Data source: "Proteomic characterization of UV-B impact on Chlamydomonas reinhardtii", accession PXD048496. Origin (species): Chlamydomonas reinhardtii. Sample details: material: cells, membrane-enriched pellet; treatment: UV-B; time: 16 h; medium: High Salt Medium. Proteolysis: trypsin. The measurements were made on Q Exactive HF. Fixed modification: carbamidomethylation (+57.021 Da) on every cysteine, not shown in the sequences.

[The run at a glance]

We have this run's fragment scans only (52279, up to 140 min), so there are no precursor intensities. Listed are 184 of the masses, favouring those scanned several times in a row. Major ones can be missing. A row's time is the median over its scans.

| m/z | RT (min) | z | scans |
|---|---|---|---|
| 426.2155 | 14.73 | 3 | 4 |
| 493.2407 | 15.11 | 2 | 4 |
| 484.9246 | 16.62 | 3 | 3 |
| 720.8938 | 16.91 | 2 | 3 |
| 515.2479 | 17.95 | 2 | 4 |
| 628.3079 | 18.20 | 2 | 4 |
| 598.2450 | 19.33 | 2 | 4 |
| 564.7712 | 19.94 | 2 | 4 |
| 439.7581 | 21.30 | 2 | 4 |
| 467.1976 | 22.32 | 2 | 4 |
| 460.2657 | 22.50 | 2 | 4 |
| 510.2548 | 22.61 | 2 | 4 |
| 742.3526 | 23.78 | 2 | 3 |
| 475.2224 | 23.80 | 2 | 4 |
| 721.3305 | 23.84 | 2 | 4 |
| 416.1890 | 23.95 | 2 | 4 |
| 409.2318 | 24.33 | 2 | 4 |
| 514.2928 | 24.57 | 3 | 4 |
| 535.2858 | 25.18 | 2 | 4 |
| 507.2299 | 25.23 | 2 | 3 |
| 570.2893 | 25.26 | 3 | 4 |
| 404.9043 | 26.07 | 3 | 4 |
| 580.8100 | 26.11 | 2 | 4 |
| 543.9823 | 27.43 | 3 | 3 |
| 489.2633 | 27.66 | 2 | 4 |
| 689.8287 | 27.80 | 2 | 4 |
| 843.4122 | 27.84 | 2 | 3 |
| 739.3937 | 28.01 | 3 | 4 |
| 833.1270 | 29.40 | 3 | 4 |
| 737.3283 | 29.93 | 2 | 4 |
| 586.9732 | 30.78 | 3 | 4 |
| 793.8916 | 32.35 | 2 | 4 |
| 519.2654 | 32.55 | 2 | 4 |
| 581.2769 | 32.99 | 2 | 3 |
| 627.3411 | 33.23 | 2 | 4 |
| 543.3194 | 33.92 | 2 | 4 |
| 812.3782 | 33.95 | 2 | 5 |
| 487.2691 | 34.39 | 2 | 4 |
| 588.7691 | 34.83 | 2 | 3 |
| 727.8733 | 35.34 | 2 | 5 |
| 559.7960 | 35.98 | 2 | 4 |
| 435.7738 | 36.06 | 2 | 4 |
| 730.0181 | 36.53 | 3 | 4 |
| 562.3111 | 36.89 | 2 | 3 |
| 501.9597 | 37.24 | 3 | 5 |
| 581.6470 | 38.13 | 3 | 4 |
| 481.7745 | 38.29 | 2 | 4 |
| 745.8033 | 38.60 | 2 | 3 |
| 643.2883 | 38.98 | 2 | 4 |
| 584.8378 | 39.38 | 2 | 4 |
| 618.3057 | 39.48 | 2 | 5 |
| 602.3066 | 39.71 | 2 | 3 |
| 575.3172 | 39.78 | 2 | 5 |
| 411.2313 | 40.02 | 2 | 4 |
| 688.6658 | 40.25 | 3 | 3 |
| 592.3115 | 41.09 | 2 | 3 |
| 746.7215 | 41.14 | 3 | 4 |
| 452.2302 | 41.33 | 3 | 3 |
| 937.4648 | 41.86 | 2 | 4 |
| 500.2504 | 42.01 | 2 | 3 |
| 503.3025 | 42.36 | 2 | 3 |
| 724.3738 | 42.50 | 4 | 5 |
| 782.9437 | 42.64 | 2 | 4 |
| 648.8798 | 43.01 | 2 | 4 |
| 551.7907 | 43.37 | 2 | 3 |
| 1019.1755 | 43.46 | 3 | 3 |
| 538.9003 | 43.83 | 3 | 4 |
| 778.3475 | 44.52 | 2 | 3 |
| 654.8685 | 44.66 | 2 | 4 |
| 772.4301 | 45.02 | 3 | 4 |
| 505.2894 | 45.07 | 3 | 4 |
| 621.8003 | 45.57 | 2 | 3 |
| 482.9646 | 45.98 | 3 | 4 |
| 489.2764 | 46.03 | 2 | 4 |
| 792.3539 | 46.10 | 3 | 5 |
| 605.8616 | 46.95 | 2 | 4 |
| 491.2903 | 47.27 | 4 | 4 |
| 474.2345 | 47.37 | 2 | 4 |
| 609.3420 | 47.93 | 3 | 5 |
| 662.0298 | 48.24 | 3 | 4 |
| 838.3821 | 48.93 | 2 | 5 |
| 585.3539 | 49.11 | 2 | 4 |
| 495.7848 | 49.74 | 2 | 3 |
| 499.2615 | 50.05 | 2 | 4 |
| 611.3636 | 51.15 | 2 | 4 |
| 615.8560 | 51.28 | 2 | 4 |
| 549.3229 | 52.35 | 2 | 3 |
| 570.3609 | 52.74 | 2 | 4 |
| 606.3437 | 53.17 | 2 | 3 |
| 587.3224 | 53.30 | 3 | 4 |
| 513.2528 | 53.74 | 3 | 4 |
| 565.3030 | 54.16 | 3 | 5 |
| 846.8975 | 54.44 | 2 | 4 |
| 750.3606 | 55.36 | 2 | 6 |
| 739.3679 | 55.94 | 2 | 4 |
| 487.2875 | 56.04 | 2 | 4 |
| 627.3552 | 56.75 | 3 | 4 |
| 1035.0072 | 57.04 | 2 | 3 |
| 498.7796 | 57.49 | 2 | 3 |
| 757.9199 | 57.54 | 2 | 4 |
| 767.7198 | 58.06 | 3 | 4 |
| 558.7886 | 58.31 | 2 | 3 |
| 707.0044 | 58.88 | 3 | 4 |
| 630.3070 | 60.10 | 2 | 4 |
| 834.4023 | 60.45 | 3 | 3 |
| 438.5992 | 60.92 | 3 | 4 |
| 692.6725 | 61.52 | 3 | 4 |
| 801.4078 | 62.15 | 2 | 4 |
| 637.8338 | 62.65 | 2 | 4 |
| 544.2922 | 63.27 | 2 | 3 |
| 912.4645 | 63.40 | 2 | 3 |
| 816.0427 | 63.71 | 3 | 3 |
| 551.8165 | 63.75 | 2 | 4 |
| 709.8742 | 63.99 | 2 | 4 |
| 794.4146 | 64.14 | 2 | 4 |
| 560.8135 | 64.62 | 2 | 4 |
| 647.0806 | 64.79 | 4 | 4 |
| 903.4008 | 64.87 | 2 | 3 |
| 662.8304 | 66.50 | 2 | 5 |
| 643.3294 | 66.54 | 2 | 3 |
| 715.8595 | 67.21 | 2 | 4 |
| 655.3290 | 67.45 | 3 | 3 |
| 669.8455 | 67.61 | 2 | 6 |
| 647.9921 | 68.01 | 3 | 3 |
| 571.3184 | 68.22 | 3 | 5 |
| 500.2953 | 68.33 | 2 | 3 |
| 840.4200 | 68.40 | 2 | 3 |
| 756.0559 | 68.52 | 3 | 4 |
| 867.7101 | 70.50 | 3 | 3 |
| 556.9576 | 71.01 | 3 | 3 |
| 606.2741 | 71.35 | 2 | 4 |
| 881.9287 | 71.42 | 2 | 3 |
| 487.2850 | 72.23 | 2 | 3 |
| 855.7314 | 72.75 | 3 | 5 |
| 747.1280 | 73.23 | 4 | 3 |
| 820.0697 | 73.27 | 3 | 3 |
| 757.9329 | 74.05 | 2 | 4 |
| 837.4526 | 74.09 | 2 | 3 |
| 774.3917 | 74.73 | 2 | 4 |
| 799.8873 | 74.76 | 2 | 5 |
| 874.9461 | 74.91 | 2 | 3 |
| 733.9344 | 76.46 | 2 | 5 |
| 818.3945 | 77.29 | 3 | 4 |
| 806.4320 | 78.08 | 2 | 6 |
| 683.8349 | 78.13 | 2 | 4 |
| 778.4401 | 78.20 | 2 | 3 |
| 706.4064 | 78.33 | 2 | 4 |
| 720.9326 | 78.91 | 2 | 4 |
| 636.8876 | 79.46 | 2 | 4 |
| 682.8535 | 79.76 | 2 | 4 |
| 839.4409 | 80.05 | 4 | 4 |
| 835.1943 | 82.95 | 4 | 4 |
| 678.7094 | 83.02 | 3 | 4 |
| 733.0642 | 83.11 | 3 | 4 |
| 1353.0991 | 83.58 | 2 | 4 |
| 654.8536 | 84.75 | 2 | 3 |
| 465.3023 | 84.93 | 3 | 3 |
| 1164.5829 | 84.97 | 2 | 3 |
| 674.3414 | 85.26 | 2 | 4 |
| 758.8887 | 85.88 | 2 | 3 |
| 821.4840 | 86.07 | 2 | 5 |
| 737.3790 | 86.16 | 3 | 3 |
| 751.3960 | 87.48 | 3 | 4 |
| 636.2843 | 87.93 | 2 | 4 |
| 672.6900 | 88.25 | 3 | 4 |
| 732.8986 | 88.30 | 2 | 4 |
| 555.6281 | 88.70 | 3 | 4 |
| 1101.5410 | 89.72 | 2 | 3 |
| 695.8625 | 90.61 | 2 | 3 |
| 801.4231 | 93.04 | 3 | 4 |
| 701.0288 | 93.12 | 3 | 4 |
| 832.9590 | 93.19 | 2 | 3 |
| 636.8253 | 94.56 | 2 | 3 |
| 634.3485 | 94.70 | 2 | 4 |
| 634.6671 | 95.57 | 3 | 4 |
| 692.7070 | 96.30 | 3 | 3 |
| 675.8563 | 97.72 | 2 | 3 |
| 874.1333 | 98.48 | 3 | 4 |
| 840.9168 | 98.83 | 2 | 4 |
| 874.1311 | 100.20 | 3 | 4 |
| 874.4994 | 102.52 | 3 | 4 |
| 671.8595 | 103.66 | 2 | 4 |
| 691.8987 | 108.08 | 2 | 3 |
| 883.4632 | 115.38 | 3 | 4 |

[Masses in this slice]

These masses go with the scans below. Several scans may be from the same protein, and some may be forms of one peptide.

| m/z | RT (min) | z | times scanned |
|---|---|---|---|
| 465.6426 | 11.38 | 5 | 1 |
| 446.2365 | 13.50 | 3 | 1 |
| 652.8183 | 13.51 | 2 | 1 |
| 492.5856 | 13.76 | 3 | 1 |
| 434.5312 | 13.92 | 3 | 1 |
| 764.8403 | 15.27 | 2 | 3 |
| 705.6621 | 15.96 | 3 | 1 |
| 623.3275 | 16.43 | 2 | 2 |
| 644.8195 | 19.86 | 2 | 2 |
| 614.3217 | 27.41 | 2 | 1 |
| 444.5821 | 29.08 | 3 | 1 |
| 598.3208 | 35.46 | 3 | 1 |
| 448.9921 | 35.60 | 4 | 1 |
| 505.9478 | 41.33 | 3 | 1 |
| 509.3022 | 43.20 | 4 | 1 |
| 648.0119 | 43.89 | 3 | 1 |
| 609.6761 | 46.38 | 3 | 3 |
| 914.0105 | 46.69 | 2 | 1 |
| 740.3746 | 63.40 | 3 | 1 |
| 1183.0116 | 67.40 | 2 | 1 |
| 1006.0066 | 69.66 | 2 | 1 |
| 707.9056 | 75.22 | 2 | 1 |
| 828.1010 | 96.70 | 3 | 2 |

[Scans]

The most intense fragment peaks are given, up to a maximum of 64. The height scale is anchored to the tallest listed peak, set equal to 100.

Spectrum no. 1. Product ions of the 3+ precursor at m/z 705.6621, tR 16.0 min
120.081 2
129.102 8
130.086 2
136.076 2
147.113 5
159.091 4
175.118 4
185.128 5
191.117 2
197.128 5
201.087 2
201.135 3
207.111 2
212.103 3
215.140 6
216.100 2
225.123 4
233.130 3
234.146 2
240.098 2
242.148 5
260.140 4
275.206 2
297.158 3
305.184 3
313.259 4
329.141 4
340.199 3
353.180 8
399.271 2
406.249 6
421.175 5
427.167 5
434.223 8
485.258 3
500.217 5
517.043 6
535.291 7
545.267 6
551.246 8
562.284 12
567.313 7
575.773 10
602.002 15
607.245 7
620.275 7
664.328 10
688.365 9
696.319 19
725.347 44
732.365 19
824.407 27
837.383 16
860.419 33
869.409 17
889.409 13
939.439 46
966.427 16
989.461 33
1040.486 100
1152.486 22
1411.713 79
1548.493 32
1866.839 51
First choice: LAEQAERYDEM[+15.9949]VEEMKK (confidence 90%)
From: 14-3-3-like protein (P52908)
Fragment assignments: 837.38 -> y13(2+) | 664.33 -> y5 | 129.10 -> y1-H2O | 535.29 -> y4 | 406.25 -> y3 | 185.13 -> b2 | 147.11 -> y1 | 275.21 -> y2 | 136.08 -> imm(Y) | 130.09 -> y1-NH3
Apparently also in the isolation window: ELQTDVYQEASK (2+, m/z 705.84): 234.15 -> y2 | 305.18 -> y3 | 434.22 -> y4 | 562.28 -> y5 | 725.35 -> y6 | 939.44 -> y8 | 1040.49 -> y9

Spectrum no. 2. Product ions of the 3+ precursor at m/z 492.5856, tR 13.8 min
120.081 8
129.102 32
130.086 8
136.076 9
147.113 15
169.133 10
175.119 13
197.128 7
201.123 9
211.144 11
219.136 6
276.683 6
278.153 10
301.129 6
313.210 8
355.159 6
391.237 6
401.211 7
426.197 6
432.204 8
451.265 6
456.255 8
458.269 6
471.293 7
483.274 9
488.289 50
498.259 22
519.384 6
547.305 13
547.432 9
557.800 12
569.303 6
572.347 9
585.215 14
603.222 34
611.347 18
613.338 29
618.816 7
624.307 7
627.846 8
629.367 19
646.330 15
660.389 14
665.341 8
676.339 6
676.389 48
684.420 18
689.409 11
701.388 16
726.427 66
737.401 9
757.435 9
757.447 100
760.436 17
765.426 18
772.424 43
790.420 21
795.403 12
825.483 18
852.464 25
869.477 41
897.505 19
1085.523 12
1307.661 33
First choice: [+27.9949]-SDDKELSGKPLMK (confidence 80%)
From: Elongation factor Tu, chloroplastic (CHLRE_12g516200v5, A8JHX9), if the peptide is right
Fragment assignments: 488.29 -> y4 | 603.22 -> b5 | 129.10 -> y1-H2O | 760.44 -> y7 | 147.11 -> y1 | 585.22 -> b5-H2O | 278.15 -> y2 | 130.09 -> y1-NH3 | 391.24 -> y3

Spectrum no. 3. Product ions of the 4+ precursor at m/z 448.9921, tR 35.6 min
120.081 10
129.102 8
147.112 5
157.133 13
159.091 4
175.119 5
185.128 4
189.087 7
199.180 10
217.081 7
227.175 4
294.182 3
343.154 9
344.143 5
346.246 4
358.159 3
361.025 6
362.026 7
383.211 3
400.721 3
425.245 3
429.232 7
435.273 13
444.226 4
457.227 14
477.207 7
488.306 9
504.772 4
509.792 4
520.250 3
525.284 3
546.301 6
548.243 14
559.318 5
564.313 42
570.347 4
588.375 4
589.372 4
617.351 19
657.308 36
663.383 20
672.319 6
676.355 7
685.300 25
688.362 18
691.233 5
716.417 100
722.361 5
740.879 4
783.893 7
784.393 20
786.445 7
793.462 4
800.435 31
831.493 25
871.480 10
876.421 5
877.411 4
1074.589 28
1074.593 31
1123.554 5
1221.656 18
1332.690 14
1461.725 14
First choice: ILSEEFGWDKEIAKK (confidence 99%)
From: Elongation factor Tu, chloroplastic (CHLRE_12g516200v5, A8JHX9)
Fragment assignments: 1074.59 -> y9 | 831.49 -> y7 | 1221.66 -> y10 | 1461.73 -> y12-H2O | 1332.69 -> y11-H2O | 120.08 -> imm(F) | 199.18 -> a2 | 129.10 -> y1-H2O | 783.89 -> y13(2+) | 147.11 -> y1 | 346.25 -> y3 | 588.38 -> y5 | 227.18 -> b2 | 159.09 -> imm(W)

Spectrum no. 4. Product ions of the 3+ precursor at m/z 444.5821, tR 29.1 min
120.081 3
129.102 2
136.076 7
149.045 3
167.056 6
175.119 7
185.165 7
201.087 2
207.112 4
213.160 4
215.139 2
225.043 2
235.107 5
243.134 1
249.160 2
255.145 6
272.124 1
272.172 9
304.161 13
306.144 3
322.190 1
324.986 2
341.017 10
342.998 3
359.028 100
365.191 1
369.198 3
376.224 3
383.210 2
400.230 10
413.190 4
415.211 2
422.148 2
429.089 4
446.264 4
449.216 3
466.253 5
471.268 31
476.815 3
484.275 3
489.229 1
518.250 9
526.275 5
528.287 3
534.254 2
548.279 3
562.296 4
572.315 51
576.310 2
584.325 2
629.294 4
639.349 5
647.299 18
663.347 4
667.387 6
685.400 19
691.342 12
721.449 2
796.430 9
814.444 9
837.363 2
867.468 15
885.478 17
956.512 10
First choice: VIYAAELTAQPR (confidence 99%)
From: Elongation factor Tu, chloroplastic (CHLRE_12g516200v5, A8JHX9)
Fragment assignments: 572.32 -> y5 | 471.27 -> y4 | 685.40 -> y6 | 885.48 -> y8 | 867.47 -> y8-H2O | 956.51 -> y9 | 400.23 -> y3 | 796.43 -> y7-H2O | 814.44 -> y7 | 272.17 -> y2 | 136.08 -> imm(Y) | 185.17 -> a2 | 175.12 -> y1 | 255.15 -> y2-NH3 | 667.39 -> y6-H2O | 235.11 -> internal YA | 207.11 -> internal YA-CO | 213.16 -> b2 | 306.14 -> internal YAA | 376.22 -> b3 | 215.14 -> internal LT | 201.09 -> internal AE | 243.13 -> internal EL | 272.12 -> internal AAE

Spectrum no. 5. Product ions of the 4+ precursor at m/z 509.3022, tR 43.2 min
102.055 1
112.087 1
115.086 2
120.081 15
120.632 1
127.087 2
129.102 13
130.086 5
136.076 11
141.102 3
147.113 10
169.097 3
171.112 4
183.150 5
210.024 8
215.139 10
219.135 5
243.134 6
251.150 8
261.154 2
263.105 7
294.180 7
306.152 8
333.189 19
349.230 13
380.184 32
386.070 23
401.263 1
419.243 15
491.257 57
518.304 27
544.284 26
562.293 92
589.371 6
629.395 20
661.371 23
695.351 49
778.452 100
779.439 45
First choice: PAHLVFIKPTVAVVAGTASR (confidence 90%)
From: Uncharacterized protein (CHLRE_02g084000v5, A8I8A6)
Fragment assignments: 778.45 -> b7 | 562.29 -> y6 | 491.26 -> y5 | 518.30 -> b5 | 544.28 -> y6-H2O | 661.37 -> y7 | 333.19 -> y3 | 120.08 -> imm(F) | 419.24 -> b4 | 306.15 -> b3 | 251.15 -> internal HL | 171.11 -> internal VA | 141.10 -> a2 | 169.10 -> b2 | 112.09 -> imm(R-NH3)

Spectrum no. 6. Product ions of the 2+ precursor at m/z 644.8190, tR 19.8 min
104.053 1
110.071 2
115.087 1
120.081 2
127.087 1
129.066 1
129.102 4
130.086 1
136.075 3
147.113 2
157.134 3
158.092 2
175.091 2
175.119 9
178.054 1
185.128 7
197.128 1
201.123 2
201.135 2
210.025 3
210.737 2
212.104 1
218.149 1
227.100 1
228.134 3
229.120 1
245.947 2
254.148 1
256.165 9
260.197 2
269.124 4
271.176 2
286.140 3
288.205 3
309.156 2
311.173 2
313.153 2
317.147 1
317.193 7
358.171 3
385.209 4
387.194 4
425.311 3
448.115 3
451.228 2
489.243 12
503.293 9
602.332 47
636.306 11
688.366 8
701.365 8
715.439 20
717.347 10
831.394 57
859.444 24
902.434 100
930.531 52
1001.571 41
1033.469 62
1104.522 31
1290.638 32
First choice: LAAMANDIGDAAR (confidence 99%)
From: Uncharacterized protein (CHLRE_08g380201v5, A0A2K3DHZ1)
Fragment assignments: 902.43 -> y9 | 1033.47 -> y10 | 831.39 -> y8 | 602.33 -> y6 | 1104.52 -> y11 | 489.24 -> y5 | 636.31 -> precursor-NH3(2+) | 717.35 -> y7 | 256.17 -> b3 | 175.12 -> y1 | 185.13 -> b2 | 317.19 -> y3 | 286.14 -> internal DIG | 157.13 -> a2 | 158.09 -> y1-NH3 | 201.12 -> internal DI-CO | 229.12 -> internal DI | 104.05 -> imm(M)
Apparently also in the isolation window: GTQANTLVTNIR (2+, m/z 644.35): 288.21 -> y2 | 358.17 -> b4 | 503.29 -> y4 | 930.53 -> y8 | 1001.57 -> y9

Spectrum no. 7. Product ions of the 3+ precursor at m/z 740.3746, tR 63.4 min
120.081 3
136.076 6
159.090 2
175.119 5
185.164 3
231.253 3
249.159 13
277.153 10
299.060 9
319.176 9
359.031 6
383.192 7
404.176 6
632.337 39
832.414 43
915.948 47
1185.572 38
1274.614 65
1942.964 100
First choice: LYIQARPMEDGLAEAIESGR (confidence 90%)
From: Elongation factor Tu, chloroplastic (CHLRE_12g516200v5, A8JHX9)
Fragment assignments: 1942.96 -> y18 | 1274.61 -> b11 | 832.41 -> y8 | 632.34 -> y6 | 249.16 -> a2 | 277.15 -> b2 | 319.18 -> y3 | 136.08 -> imm(Y) | 175.12 -> y1

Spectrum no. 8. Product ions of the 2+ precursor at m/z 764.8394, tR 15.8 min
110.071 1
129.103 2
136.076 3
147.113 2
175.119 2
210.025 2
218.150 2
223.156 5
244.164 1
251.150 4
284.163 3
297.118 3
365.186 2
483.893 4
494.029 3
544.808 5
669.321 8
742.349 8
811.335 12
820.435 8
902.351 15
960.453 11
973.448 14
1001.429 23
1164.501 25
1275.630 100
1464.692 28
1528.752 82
First choice: [+42.0106]-AVDREECVYM[+15.9949]AK (confidence 99%)
From: 14-3-3-like protein (P52908)
Fragment assignments: 1164.50 -> b9 | 1001.43 -> b8 | 902.35 -> b7 | 973.45 -> a8 | 742.35 -> b6 | 136.08 -> imm(Y) | 147.11 -> y1 | 129.10 -> y1-H2O | 365.19 -> y3 | 218.15 -> y2

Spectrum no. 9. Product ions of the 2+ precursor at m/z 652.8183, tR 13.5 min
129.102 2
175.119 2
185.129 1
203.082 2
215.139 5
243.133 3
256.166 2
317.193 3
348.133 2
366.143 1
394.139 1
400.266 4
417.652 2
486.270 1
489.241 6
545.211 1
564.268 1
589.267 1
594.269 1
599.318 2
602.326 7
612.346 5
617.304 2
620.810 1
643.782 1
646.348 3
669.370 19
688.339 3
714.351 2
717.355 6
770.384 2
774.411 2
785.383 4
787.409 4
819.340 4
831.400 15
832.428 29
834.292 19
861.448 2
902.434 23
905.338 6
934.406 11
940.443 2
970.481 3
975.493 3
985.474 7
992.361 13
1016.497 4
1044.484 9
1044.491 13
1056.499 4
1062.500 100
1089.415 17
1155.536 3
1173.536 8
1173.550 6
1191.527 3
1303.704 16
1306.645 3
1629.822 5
Against scan 6, the neutral mass is about 16.00 Da heavier. The peaks in common include that scan's b3, y1, y3, y5, y6, y7, y8 and y9.
First choice: LAAM[+15.9949]ANDIGDAAR (confidence 99%)
From: Uncharacterized protein (CHLRE_08g380201v5, A0A2K3DHZ1)
Fragment assignments: 902.43 -> y9 | 831.40 -> y8 | 1173.54 -> y12-H2O | 985.47 -> y10-CH4SO | 602.33 -> y6 | 717.36 -> y7 | 489.24 -> y5 | 317.19 -> y3 | 256.17 -> b3 | 175.12 -> y1 | 185.13 -> b2

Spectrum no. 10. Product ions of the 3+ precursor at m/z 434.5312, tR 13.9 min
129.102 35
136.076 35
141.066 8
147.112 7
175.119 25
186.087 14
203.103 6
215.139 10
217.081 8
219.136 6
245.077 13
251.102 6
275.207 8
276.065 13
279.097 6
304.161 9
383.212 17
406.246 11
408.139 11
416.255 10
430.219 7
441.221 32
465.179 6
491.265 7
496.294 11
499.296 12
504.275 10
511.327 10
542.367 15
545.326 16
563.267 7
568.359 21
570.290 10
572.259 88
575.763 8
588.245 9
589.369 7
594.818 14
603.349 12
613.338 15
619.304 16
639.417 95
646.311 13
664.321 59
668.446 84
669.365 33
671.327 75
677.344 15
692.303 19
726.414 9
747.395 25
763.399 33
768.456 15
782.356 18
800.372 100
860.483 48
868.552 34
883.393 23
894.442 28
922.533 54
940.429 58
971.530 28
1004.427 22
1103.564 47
Compared with scan 1, this peptide measures about 813.39 Da lighter. The peaks in common include scan 1's y1, y2 and y3.
First choice: YDEMVEEMKK (confidence 90%)
From: 14-3-3-like protein (P52908)
Fragment assignments: 136.08 -> imm(Y) | 129.10 -> y1-H2O | 763.40 -> y6 | 894.44 -> y7 | 408.14 -> b3 | 406.25 -> y3 | 275.21 -> y2 | 147.11 -> y1 | 279.10 -> b2 | 251.10 -> a2

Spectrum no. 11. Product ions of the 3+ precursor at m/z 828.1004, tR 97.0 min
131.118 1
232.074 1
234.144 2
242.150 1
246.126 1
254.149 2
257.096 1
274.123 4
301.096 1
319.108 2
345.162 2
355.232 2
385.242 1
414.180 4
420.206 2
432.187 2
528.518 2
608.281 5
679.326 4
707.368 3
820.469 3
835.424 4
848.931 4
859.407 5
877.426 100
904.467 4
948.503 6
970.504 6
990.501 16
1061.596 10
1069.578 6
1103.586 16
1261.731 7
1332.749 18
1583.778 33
First choice: ICASILQLLDDHLIPTASTGESK (confidence 99%)
From: 14-3-3-like protein (P52908)
Fragment assignments: 877.43 -> y9 | 1583.78 -> y15 | 990.50 -> y10 | 1103.59 -> y11 | 1069.58 -> y20(2+) | 608.28 -> y6 | 859.41 -> y9-H2O | 414.18 -> b4-H2O | 679.33 -> y7 | 274.12 -> b2 | 904.47 -> y17-NH3(2+) | 848.93 -> y16(2+) | 432.19 -> b4 | 234.14 -> y2 | 420.21 -> y4 | 355.23 -> internal ILQ | 345.16 -> b3 | 385.24 -> internal ASIL | 246.13 -> a2 | 242.15 -> internal LQ | 232.07 -> internal CA

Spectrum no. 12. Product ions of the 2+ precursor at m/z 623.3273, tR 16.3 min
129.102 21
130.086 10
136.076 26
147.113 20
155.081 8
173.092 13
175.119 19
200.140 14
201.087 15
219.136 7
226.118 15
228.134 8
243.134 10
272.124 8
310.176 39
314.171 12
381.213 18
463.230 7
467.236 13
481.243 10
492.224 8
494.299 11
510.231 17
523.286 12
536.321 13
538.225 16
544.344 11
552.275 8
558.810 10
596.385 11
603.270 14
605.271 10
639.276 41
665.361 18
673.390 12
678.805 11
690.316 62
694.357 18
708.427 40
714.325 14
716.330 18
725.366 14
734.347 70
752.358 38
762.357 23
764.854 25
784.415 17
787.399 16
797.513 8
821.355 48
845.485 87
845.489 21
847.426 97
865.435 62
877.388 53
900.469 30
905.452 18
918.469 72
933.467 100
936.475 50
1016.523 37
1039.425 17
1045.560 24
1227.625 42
First choice: EAAEHTLLAYK (confidence 99%)
From: 14-3-3-like protein (P52908)
Fragment assignments: 847.43 -> b8-H2O | 918.47 -> b9-H2O | 734.35 -> b7-H2O | 865.44 -> b8 | 936.48 -> b9 | 639.28 -> b6 | 708.43 -> y6 | 310.18 -> y2 | 752.36 -> b7 | 136.08 -> imm(Y) | 1045.56 -> y9 | 845.49 -> y7 | 129.10 -> y1-H2O | 147.11 -> y1 | 381.21 -> y3 | 510.23 -> a5 | 538.23 -> b5 | 201.09 -> b2 | 173.09 -> a2 | 523.29 -> y9(2+) | 494.30 -> y4 | 130.09 -> y1-NH3 | 558.81 -> y10(2+) | 481.24 -> internal EHTL | 272.12 -> b3

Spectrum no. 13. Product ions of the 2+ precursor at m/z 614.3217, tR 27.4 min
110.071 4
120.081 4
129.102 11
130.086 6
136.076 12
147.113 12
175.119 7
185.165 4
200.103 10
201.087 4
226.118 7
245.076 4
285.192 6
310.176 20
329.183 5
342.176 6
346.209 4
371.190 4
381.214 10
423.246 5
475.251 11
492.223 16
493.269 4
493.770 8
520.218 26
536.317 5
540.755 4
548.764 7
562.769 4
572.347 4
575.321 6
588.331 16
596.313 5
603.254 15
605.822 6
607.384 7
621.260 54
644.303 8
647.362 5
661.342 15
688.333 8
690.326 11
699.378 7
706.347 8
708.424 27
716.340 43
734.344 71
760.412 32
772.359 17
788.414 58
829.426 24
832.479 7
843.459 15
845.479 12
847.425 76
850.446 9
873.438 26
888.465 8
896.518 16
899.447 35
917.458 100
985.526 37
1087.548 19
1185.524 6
Against scan 12, this peptide measures about 18.01 Da lighter. Recurring here: that scan's b2, y1, y2, y3, y6 and y7. Moved by the same mass: that scan's b5 to 520.22, b6 to 621.26, b7 to 734.34, b8 to 847.43.
First choice: EAAE[-18.0106]HTLLAYK (confidence 65%); or E[-18.0106]AAEHTLLAYK (confidence 25%)
From: 14-3-3-like protein (P52908)
Fragment assignments, assuming the first: 847.43 -> b8 | 734.34 -> b7 | 621.26 -> b6 | 716.34 -> b7-H2O | 708.42 -> y6 | 520.22 -> b5 | 829.43 -> b8-H2O | 310.18 -> y2 | 492.22 -> a5 | 603.25 -> b6-H2O | 147.11 -> y1 | 845.48 -> y7 | 136.08 -> imm(Y) | 129.10 -> y1-H2O | 381.21 -> y3 | 706.35 -> a7 | 607.38 -> y5 | 130.09 -> y1-NH3 | 423.25 -> y7(2+) | 110.07 -> imm(H) | 346.21 -> y6-NH3(2+) | 201.09 -> b2

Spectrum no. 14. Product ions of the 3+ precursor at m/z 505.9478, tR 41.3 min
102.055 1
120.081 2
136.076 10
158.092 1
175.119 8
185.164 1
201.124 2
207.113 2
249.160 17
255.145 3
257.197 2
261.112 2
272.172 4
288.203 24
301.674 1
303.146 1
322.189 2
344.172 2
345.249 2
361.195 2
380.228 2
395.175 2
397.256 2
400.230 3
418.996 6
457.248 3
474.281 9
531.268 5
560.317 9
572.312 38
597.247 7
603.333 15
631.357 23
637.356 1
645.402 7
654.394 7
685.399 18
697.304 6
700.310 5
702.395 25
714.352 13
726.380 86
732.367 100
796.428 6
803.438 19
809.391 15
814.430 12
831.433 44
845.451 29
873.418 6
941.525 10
Compared with scan 4, the neutral mass is about 184.10 Da heavier. The peaks in common include that scan's y1, y2, y3, y5 and y6. Shifted by that mass: that scan's b2 to 397.26 (b3 here), b3 to 560.32 (b4 here).
First choice: [+27.9949]-RVIYAAELTAQPR (confidence 85%)
From: Elongation factor Tu, chloroplastic (CHLRE_12g516200v5, A8JHX9)
Fragment assignments: 831.43 -> b7 | 572.31 -> y5 | 702.40 -> b6 | 631.36 -> b5 | 803.44 -> a7 | 685.40 -> y6 | 136.08 -> imm(Y) | 560.32 -> b4 | 175.12 -> y1 | 796.43 -> y7-H2O | 272.17 -> y2 | 400.23 -> y3 | 255.15 -> y2-NH3 | 380.23 -> b3-NH3 | 397.26 -> b3 | 158.09 -> y1-NH3 | 102.06 -> imm(E)

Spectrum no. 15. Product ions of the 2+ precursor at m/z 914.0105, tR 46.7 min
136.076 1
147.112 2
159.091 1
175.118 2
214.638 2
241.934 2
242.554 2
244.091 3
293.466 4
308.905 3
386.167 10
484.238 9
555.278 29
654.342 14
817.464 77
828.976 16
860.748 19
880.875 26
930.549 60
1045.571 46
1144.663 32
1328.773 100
First choice: AAQDIALVDLPPTHPIR (confidence 90%)
From: 14-3-3-like protein (P52908)
Fragment assignments: 1328.77 -> y12 | 817.46 -> y7 | 930.55 -> y8 | 1045.57 -> y9 | 1144.66 -> y10 | 386.17 -> b4 | 244.09 -> internal QD | 175.12 -> y1

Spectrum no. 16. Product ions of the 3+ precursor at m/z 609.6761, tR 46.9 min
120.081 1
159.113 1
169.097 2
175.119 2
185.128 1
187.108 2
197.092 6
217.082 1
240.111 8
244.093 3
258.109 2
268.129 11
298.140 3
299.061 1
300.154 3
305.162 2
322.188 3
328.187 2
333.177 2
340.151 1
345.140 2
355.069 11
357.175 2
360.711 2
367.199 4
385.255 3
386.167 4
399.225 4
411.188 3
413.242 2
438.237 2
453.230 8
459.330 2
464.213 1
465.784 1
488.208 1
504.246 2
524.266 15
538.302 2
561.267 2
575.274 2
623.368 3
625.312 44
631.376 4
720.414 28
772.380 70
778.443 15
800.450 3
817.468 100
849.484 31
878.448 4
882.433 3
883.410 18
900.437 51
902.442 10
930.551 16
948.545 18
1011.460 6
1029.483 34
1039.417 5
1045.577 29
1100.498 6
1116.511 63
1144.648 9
Same neutral mass as scan 15, at another charge and at about the same time. Shared peaks include that scan's b4, y1, y7, y8, y9 and y10.
First choice: AAQDIALVDLPPTHPIR (confidence 99%)
From: 14-3-3-like protein (P52908)
Fragment assignments: 817.47 -> y7 | 1045.58 -> y9 | 720.41 -> y6 | 930.55 -> y8 | 1144.65 -> y10 | 386.17 -> b4 | 399.23 -> internal ALVD | 300.15 -> internal DIA | 385.26 -> y3 | 623.37 -> y5 | 413.24 -> internal DIAL | 175.12 -> y1 | 357.18 -> internal QDI | 328.19 -> internal LVD | 360.71 -> y6(2+) | 465.78 -> y8(2+)
Apparently also in the isolation window: VSEQFTAMFR (2+, m/z 608.30): 187.11 -> b2 | 322.19 -> y2 | 453.23 -> y3 | 524.27 -> y4 | 625.31 -> y5 | 772.38 -> y6 | 900.44 -> y7 | 1029.48 -> y8 | 1116.51 -> y9

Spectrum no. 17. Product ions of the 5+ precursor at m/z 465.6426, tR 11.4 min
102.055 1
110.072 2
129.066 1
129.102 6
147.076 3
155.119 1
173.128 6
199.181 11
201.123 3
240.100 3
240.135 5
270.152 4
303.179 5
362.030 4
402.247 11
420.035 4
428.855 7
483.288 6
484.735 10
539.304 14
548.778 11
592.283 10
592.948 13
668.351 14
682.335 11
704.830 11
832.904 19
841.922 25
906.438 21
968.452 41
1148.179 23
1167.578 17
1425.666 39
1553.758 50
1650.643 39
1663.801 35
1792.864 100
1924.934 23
First choice: IISSIEQKEEAKGNEEHVQR (confidence 90%)
From: 14-3-3-like protein (P52908)
Fragment assignments: 1792.86 -> y15-H2O | 1553.76 -> y13 | 968.45 -> y8 | 1425.67 -> y12 | 1663.80 -> y14-H2O | 832.90 -> y14-NH3(2+) | 1167.58 -> y10 | 668.35 -> y5 | 539.30 -> y4 | 548.78 -> y9(2+) | 199.18 -> a2 | 704.83 -> y12-NH3(2+) | 402.25 -> y3 | 484.74 -> y8(2+) | 173.13 -> internal IS-CO | 303.18 -> y2 | 270.15 -> y4(2+) | 201.12 -> internal IS | 110.07 -> imm(H) | 102.06 -> imm(E)

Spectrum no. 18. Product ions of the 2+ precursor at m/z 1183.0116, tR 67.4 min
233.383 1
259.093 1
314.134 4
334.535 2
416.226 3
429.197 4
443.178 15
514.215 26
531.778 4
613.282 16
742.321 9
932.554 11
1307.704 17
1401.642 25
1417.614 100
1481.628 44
First choice: [+42.0106]-AAEEAVEAAPEAFEESM[+15.9949]ESGPR (confidence 40%)
From: Uncharacterized protein (CHLRE_02g084000v5, A8I8A6), if the peptide is right
Fragment assignments: 1481.63 -> y13 | 514.22 -> b5 | 613.28 -> b6 | 443.18 -> b4 | 742.32 -> b7 | 314.13 -> b3 | 429.20 -> internal EEAV | 416.23 -> y4 | 259.09 -> internal EE

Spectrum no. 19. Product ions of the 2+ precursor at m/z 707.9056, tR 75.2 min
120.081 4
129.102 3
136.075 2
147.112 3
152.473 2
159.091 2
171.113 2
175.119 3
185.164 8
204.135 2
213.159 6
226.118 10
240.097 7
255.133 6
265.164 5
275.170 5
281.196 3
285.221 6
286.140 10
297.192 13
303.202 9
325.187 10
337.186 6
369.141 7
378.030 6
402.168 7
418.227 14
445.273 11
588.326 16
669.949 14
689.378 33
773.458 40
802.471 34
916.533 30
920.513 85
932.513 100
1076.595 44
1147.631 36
First choice: AVPAGVFGSLAGLAGK (confidence 99%)
From: Uncharacterized protein (CHLRE_12g513500v5, A0A2K3D3K4)
Fragment assignments: 920.51 -> y10 | 1076.60 -> y12 | 773.46 -> y9 | 1147.63 -> y13 | 445.27 -> y5 | 226.12 -> internal PAG | 325.19 -> internal VPAG | 275.17 -> y3 | 120.08 -> imm(F) | 129.10 -> y1-H2O | 147.11 -> y1 | 204.14 -> y2 | 171.11 -> b2

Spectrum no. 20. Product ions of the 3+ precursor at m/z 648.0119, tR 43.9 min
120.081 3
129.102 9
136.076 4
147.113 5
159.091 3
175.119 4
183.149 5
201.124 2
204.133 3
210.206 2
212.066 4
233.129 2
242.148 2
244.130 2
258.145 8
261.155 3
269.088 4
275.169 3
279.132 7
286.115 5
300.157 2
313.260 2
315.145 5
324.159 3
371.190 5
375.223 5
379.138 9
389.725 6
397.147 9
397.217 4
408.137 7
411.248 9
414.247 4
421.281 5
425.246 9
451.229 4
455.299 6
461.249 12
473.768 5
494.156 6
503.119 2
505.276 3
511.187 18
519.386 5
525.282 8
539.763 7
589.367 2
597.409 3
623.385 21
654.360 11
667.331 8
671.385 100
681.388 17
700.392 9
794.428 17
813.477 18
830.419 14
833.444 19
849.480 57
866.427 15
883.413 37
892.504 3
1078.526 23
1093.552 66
First choice: [+27.9949]-KGLKPEPAPLSEYEDKL (confidence 55%); or K[+27.9949]GLKPEPAPLSEYEDKL (confidence 20%); or KGLK[+27.9949]PEPAPLSEYEDKL (confidence 15%)
From: Elongation factor Tu, chloroplastic (CHLRE_12g516200v5, A8JHX9)
Fragment assignments, assuming the first: 1093.55 -> y9 | 849.48 -> b8 | 883.41 -> y7 | 681.39 -> b6 | 129.10 -> a1 | 425.25 -> b8(2+) | 667.33 -> y5 | 408.14 -> internal YED | 389.73 -> b7(2+) | 455.30 -> b4 | 375.22 -> y3 | 473.77 -> b9(2+) | 136.08 -> imm(Y)

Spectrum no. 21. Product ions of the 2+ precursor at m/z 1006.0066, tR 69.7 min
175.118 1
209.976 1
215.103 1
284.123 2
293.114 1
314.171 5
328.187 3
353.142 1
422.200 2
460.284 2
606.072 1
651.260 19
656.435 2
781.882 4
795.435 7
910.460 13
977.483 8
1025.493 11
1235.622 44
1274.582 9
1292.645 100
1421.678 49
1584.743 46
First choice: VDVLYEGPLDDTYATAIR (confidence 99%)
From: Elongation factor Tu, chloroplastic (CHLRE_12g516200v5, A8JHX9)
Fragment assignments: 1292.65 -> y12 | 1421.68 -> y13 | 1584.74 -> y14 | 1235.62 -> y11 | 910.46 -> y8 | 1025.49 -> y9 | 795.44 -> y7 | 314.17 -> b3 | 328.19 -> internal DVL | 460.28 -> y4 | 284.12 -> internal EGP | 215.10 -> b2 | 293.11 -> internal YE | 175.12 -> y1

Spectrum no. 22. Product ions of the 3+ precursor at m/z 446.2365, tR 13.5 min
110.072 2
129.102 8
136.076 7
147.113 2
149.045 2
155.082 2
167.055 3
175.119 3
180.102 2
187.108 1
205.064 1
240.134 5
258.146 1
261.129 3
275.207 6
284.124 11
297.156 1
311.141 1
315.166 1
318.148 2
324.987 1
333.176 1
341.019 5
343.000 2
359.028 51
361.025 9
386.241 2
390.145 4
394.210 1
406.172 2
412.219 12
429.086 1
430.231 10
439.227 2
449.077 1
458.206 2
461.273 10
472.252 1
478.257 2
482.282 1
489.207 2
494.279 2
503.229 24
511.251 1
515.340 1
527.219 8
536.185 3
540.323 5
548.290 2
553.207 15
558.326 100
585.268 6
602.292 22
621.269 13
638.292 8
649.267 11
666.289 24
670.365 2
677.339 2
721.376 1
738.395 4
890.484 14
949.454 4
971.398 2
First choice: IM[+15.9949]GANYIPGEKK (confidence 99%)
From: Elongation factor Tu, chloroplastic (CHLRE_12g516200v5, A8JHX9)
Fragment assignments: 558.33 -> y5 | 666.29 -> b6 | 503.23 -> b5 | 602.29 -> b6-CH4SO | 412.22 -> internal PGEK | 649.27 -> b6-NH3 | 284.12 -> internal PGE | 461.27 -> y4 | 129.10 -> y1-H2O | 136.08 -> imm(Y) | 275.21 -> y2 | 240.13 -> internal EK-H2O | 390.15 -> internal M[+15.9949]GAN | 261.13 -> b2 | 406.17 -> internal GANY | 439.23 -> b5-CH4SO | 155.08 -> internal PG | 147.11 -> y1 | 318.15 -> b3 | 386.24 -> y3-H2O | 315.17 -> internal GEK | 258.15 -> internal EK | 205.06 -> internal M[+15.9949]G | 297.16 -> internal GEK-H2O

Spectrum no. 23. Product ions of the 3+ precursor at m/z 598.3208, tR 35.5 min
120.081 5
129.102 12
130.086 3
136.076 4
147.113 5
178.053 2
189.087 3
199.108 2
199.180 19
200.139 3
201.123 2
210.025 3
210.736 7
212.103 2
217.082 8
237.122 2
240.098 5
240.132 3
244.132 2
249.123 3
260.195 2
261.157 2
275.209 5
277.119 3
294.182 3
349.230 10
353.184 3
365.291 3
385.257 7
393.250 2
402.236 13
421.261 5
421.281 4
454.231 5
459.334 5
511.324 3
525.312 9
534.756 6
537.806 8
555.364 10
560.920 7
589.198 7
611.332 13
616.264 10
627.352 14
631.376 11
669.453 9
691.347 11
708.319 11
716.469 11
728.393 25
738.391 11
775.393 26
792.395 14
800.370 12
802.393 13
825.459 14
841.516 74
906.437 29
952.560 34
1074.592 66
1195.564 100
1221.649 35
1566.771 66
Same neutral mass as scan 3, in a different charge state and at about the same time. Shared peaks include scan 3's y1, y9 and y10.
First choice: ILSEEFGWDKEIAKK (confidence 99%)
From: Elongation factor Tu, chloroplastic (CHLRE_12g516200v5, A8JHX9)
Fragment assignments: 1074.59 -> y9 | 1566.77 -> y13 | 1221.65 -> y10 | 775.39 -> y13-NH3(2+) | 199.18 -> a2 | 611.33 -> y10(2+) | 129.10 -> y1-H2O | 716.47 -> y6 | 537.81 -> y9(2+) | 147.11 -> y1 | 459.33 -> y4 | 275.21 -> y2 | 120.08 -> imm(F) | 130.09 -> y1-NH3

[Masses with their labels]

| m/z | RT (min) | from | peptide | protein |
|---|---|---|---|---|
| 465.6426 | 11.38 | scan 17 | IISSIEQKEEAKGNEEHVQR | 14-3-3-like protein (P52908) |
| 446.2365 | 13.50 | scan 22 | IM[+15.9949]GANYIPGEKK | Elongation factor Tu, chloroplastic (A8JHX9) |
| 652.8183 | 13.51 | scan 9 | LAAM[+15.9949]ANDIGDAAR | Uncharacterized protein (A0A2K3DHZ1) |
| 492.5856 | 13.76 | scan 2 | [+27.9949]-SDDKELSGKPLMK (uncertain) | Elongation factor Tu, chloroplastic (A8JHX9), if the peptide is right |
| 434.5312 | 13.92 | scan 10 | YDEMVEEMKK | 14-3-3-like protein (P52908) |
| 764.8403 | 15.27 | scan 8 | [+42.0106]-AVDREECVYM[+15.9949]AK | 14-3-3-like protein (P52908) |
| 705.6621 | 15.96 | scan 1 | LAEQAERYDEM[+15.9949]VEEMKK | 14-3-3-like protein (P52908) |
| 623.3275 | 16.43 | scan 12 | EAAEHTLLAYK | 14-3-3-like protein (P52908) |
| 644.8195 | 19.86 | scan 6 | LAAMANDIGDAAR | Uncharacterized protein (A0A2K3DHZ1) |
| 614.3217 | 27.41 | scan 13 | EAAE[-18.0106]HTLLAYK (site uncertain) | 14-3-3-like protein (P52908) |
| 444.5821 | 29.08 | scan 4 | VIYAAELTAQPR | Elongation factor Tu, chloroplastic (A8JHX9) |
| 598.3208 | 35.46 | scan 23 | ILSEEFGWDKEIAKK | Elongation factor Tu, chloroplastic (A8JHX9) |
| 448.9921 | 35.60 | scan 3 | ILSEEFGWDKEIAKK | Elongation factor Tu, chloroplastic (A8JHX9) |
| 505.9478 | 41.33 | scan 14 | [+27.9949]-RVIYAAELTAQPR | Elongation factor Tu, chloroplastic (A8JHX9) |
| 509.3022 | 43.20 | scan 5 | PAHLVFIKPTVAVVAGTASR | Uncharacterized protein (A8I8A6) |
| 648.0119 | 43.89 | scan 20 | [+27.9949]-KGLKPEPAPLSEYEDKL (site uncertain) | Elongation factor Tu, chloroplastic (A8JHX9) |
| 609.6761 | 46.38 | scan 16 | AAQDIALVDLPPTHPIR | 14-3-3-like protein (P52908) |
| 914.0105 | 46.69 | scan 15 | AAQDIALVDLPPTHPIR | 14-3-3-like protein (P52908) |
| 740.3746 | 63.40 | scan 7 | LYIQARPMEDGLAEAIESGR | Elongation factor Tu, chloroplastic (A8JHX9) |
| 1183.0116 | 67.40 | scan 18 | [+42.0106]-AAEEAVEAAPEAFEESM[+15.9949]ESGPR (only a guess) | Uncharacterized protein (A8I8A6), if the peptide is right |
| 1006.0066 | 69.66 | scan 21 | VDVLYEGPLDDTYATAIR | Elongation factor Tu, chloroplastic (A8JHX9) |
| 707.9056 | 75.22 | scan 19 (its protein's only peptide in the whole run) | AVPAGVFGSLAGLAGK | Uncharacterized protein (A0A2K3D3K4) (rests on one peptide) |
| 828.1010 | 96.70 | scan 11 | ICASILQLLDDHLIPTASTGESK | 14-3-3-like protein (P52908) |

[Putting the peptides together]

- Scans 1, 8, 10, 11, 12, 13, 15, 16 and 17: 7 peptides of 14-3-3-like protein (P52908). These scans cover residues 2-30, 65-84, 99-121 and 146-173 of its 259 residues.
- Scans 3, 4, 7, 14, 20, 21, 22 and 23: 7 peptides of Elongation factor Tu, chloroplastic (CHLRE_12g516200v5, A8JHX9). These scans cover residues 353-370, 413-424, 589-608, 621-635, 714-726 and 829-845 of its 845 residues. Scan 2 may belong here too.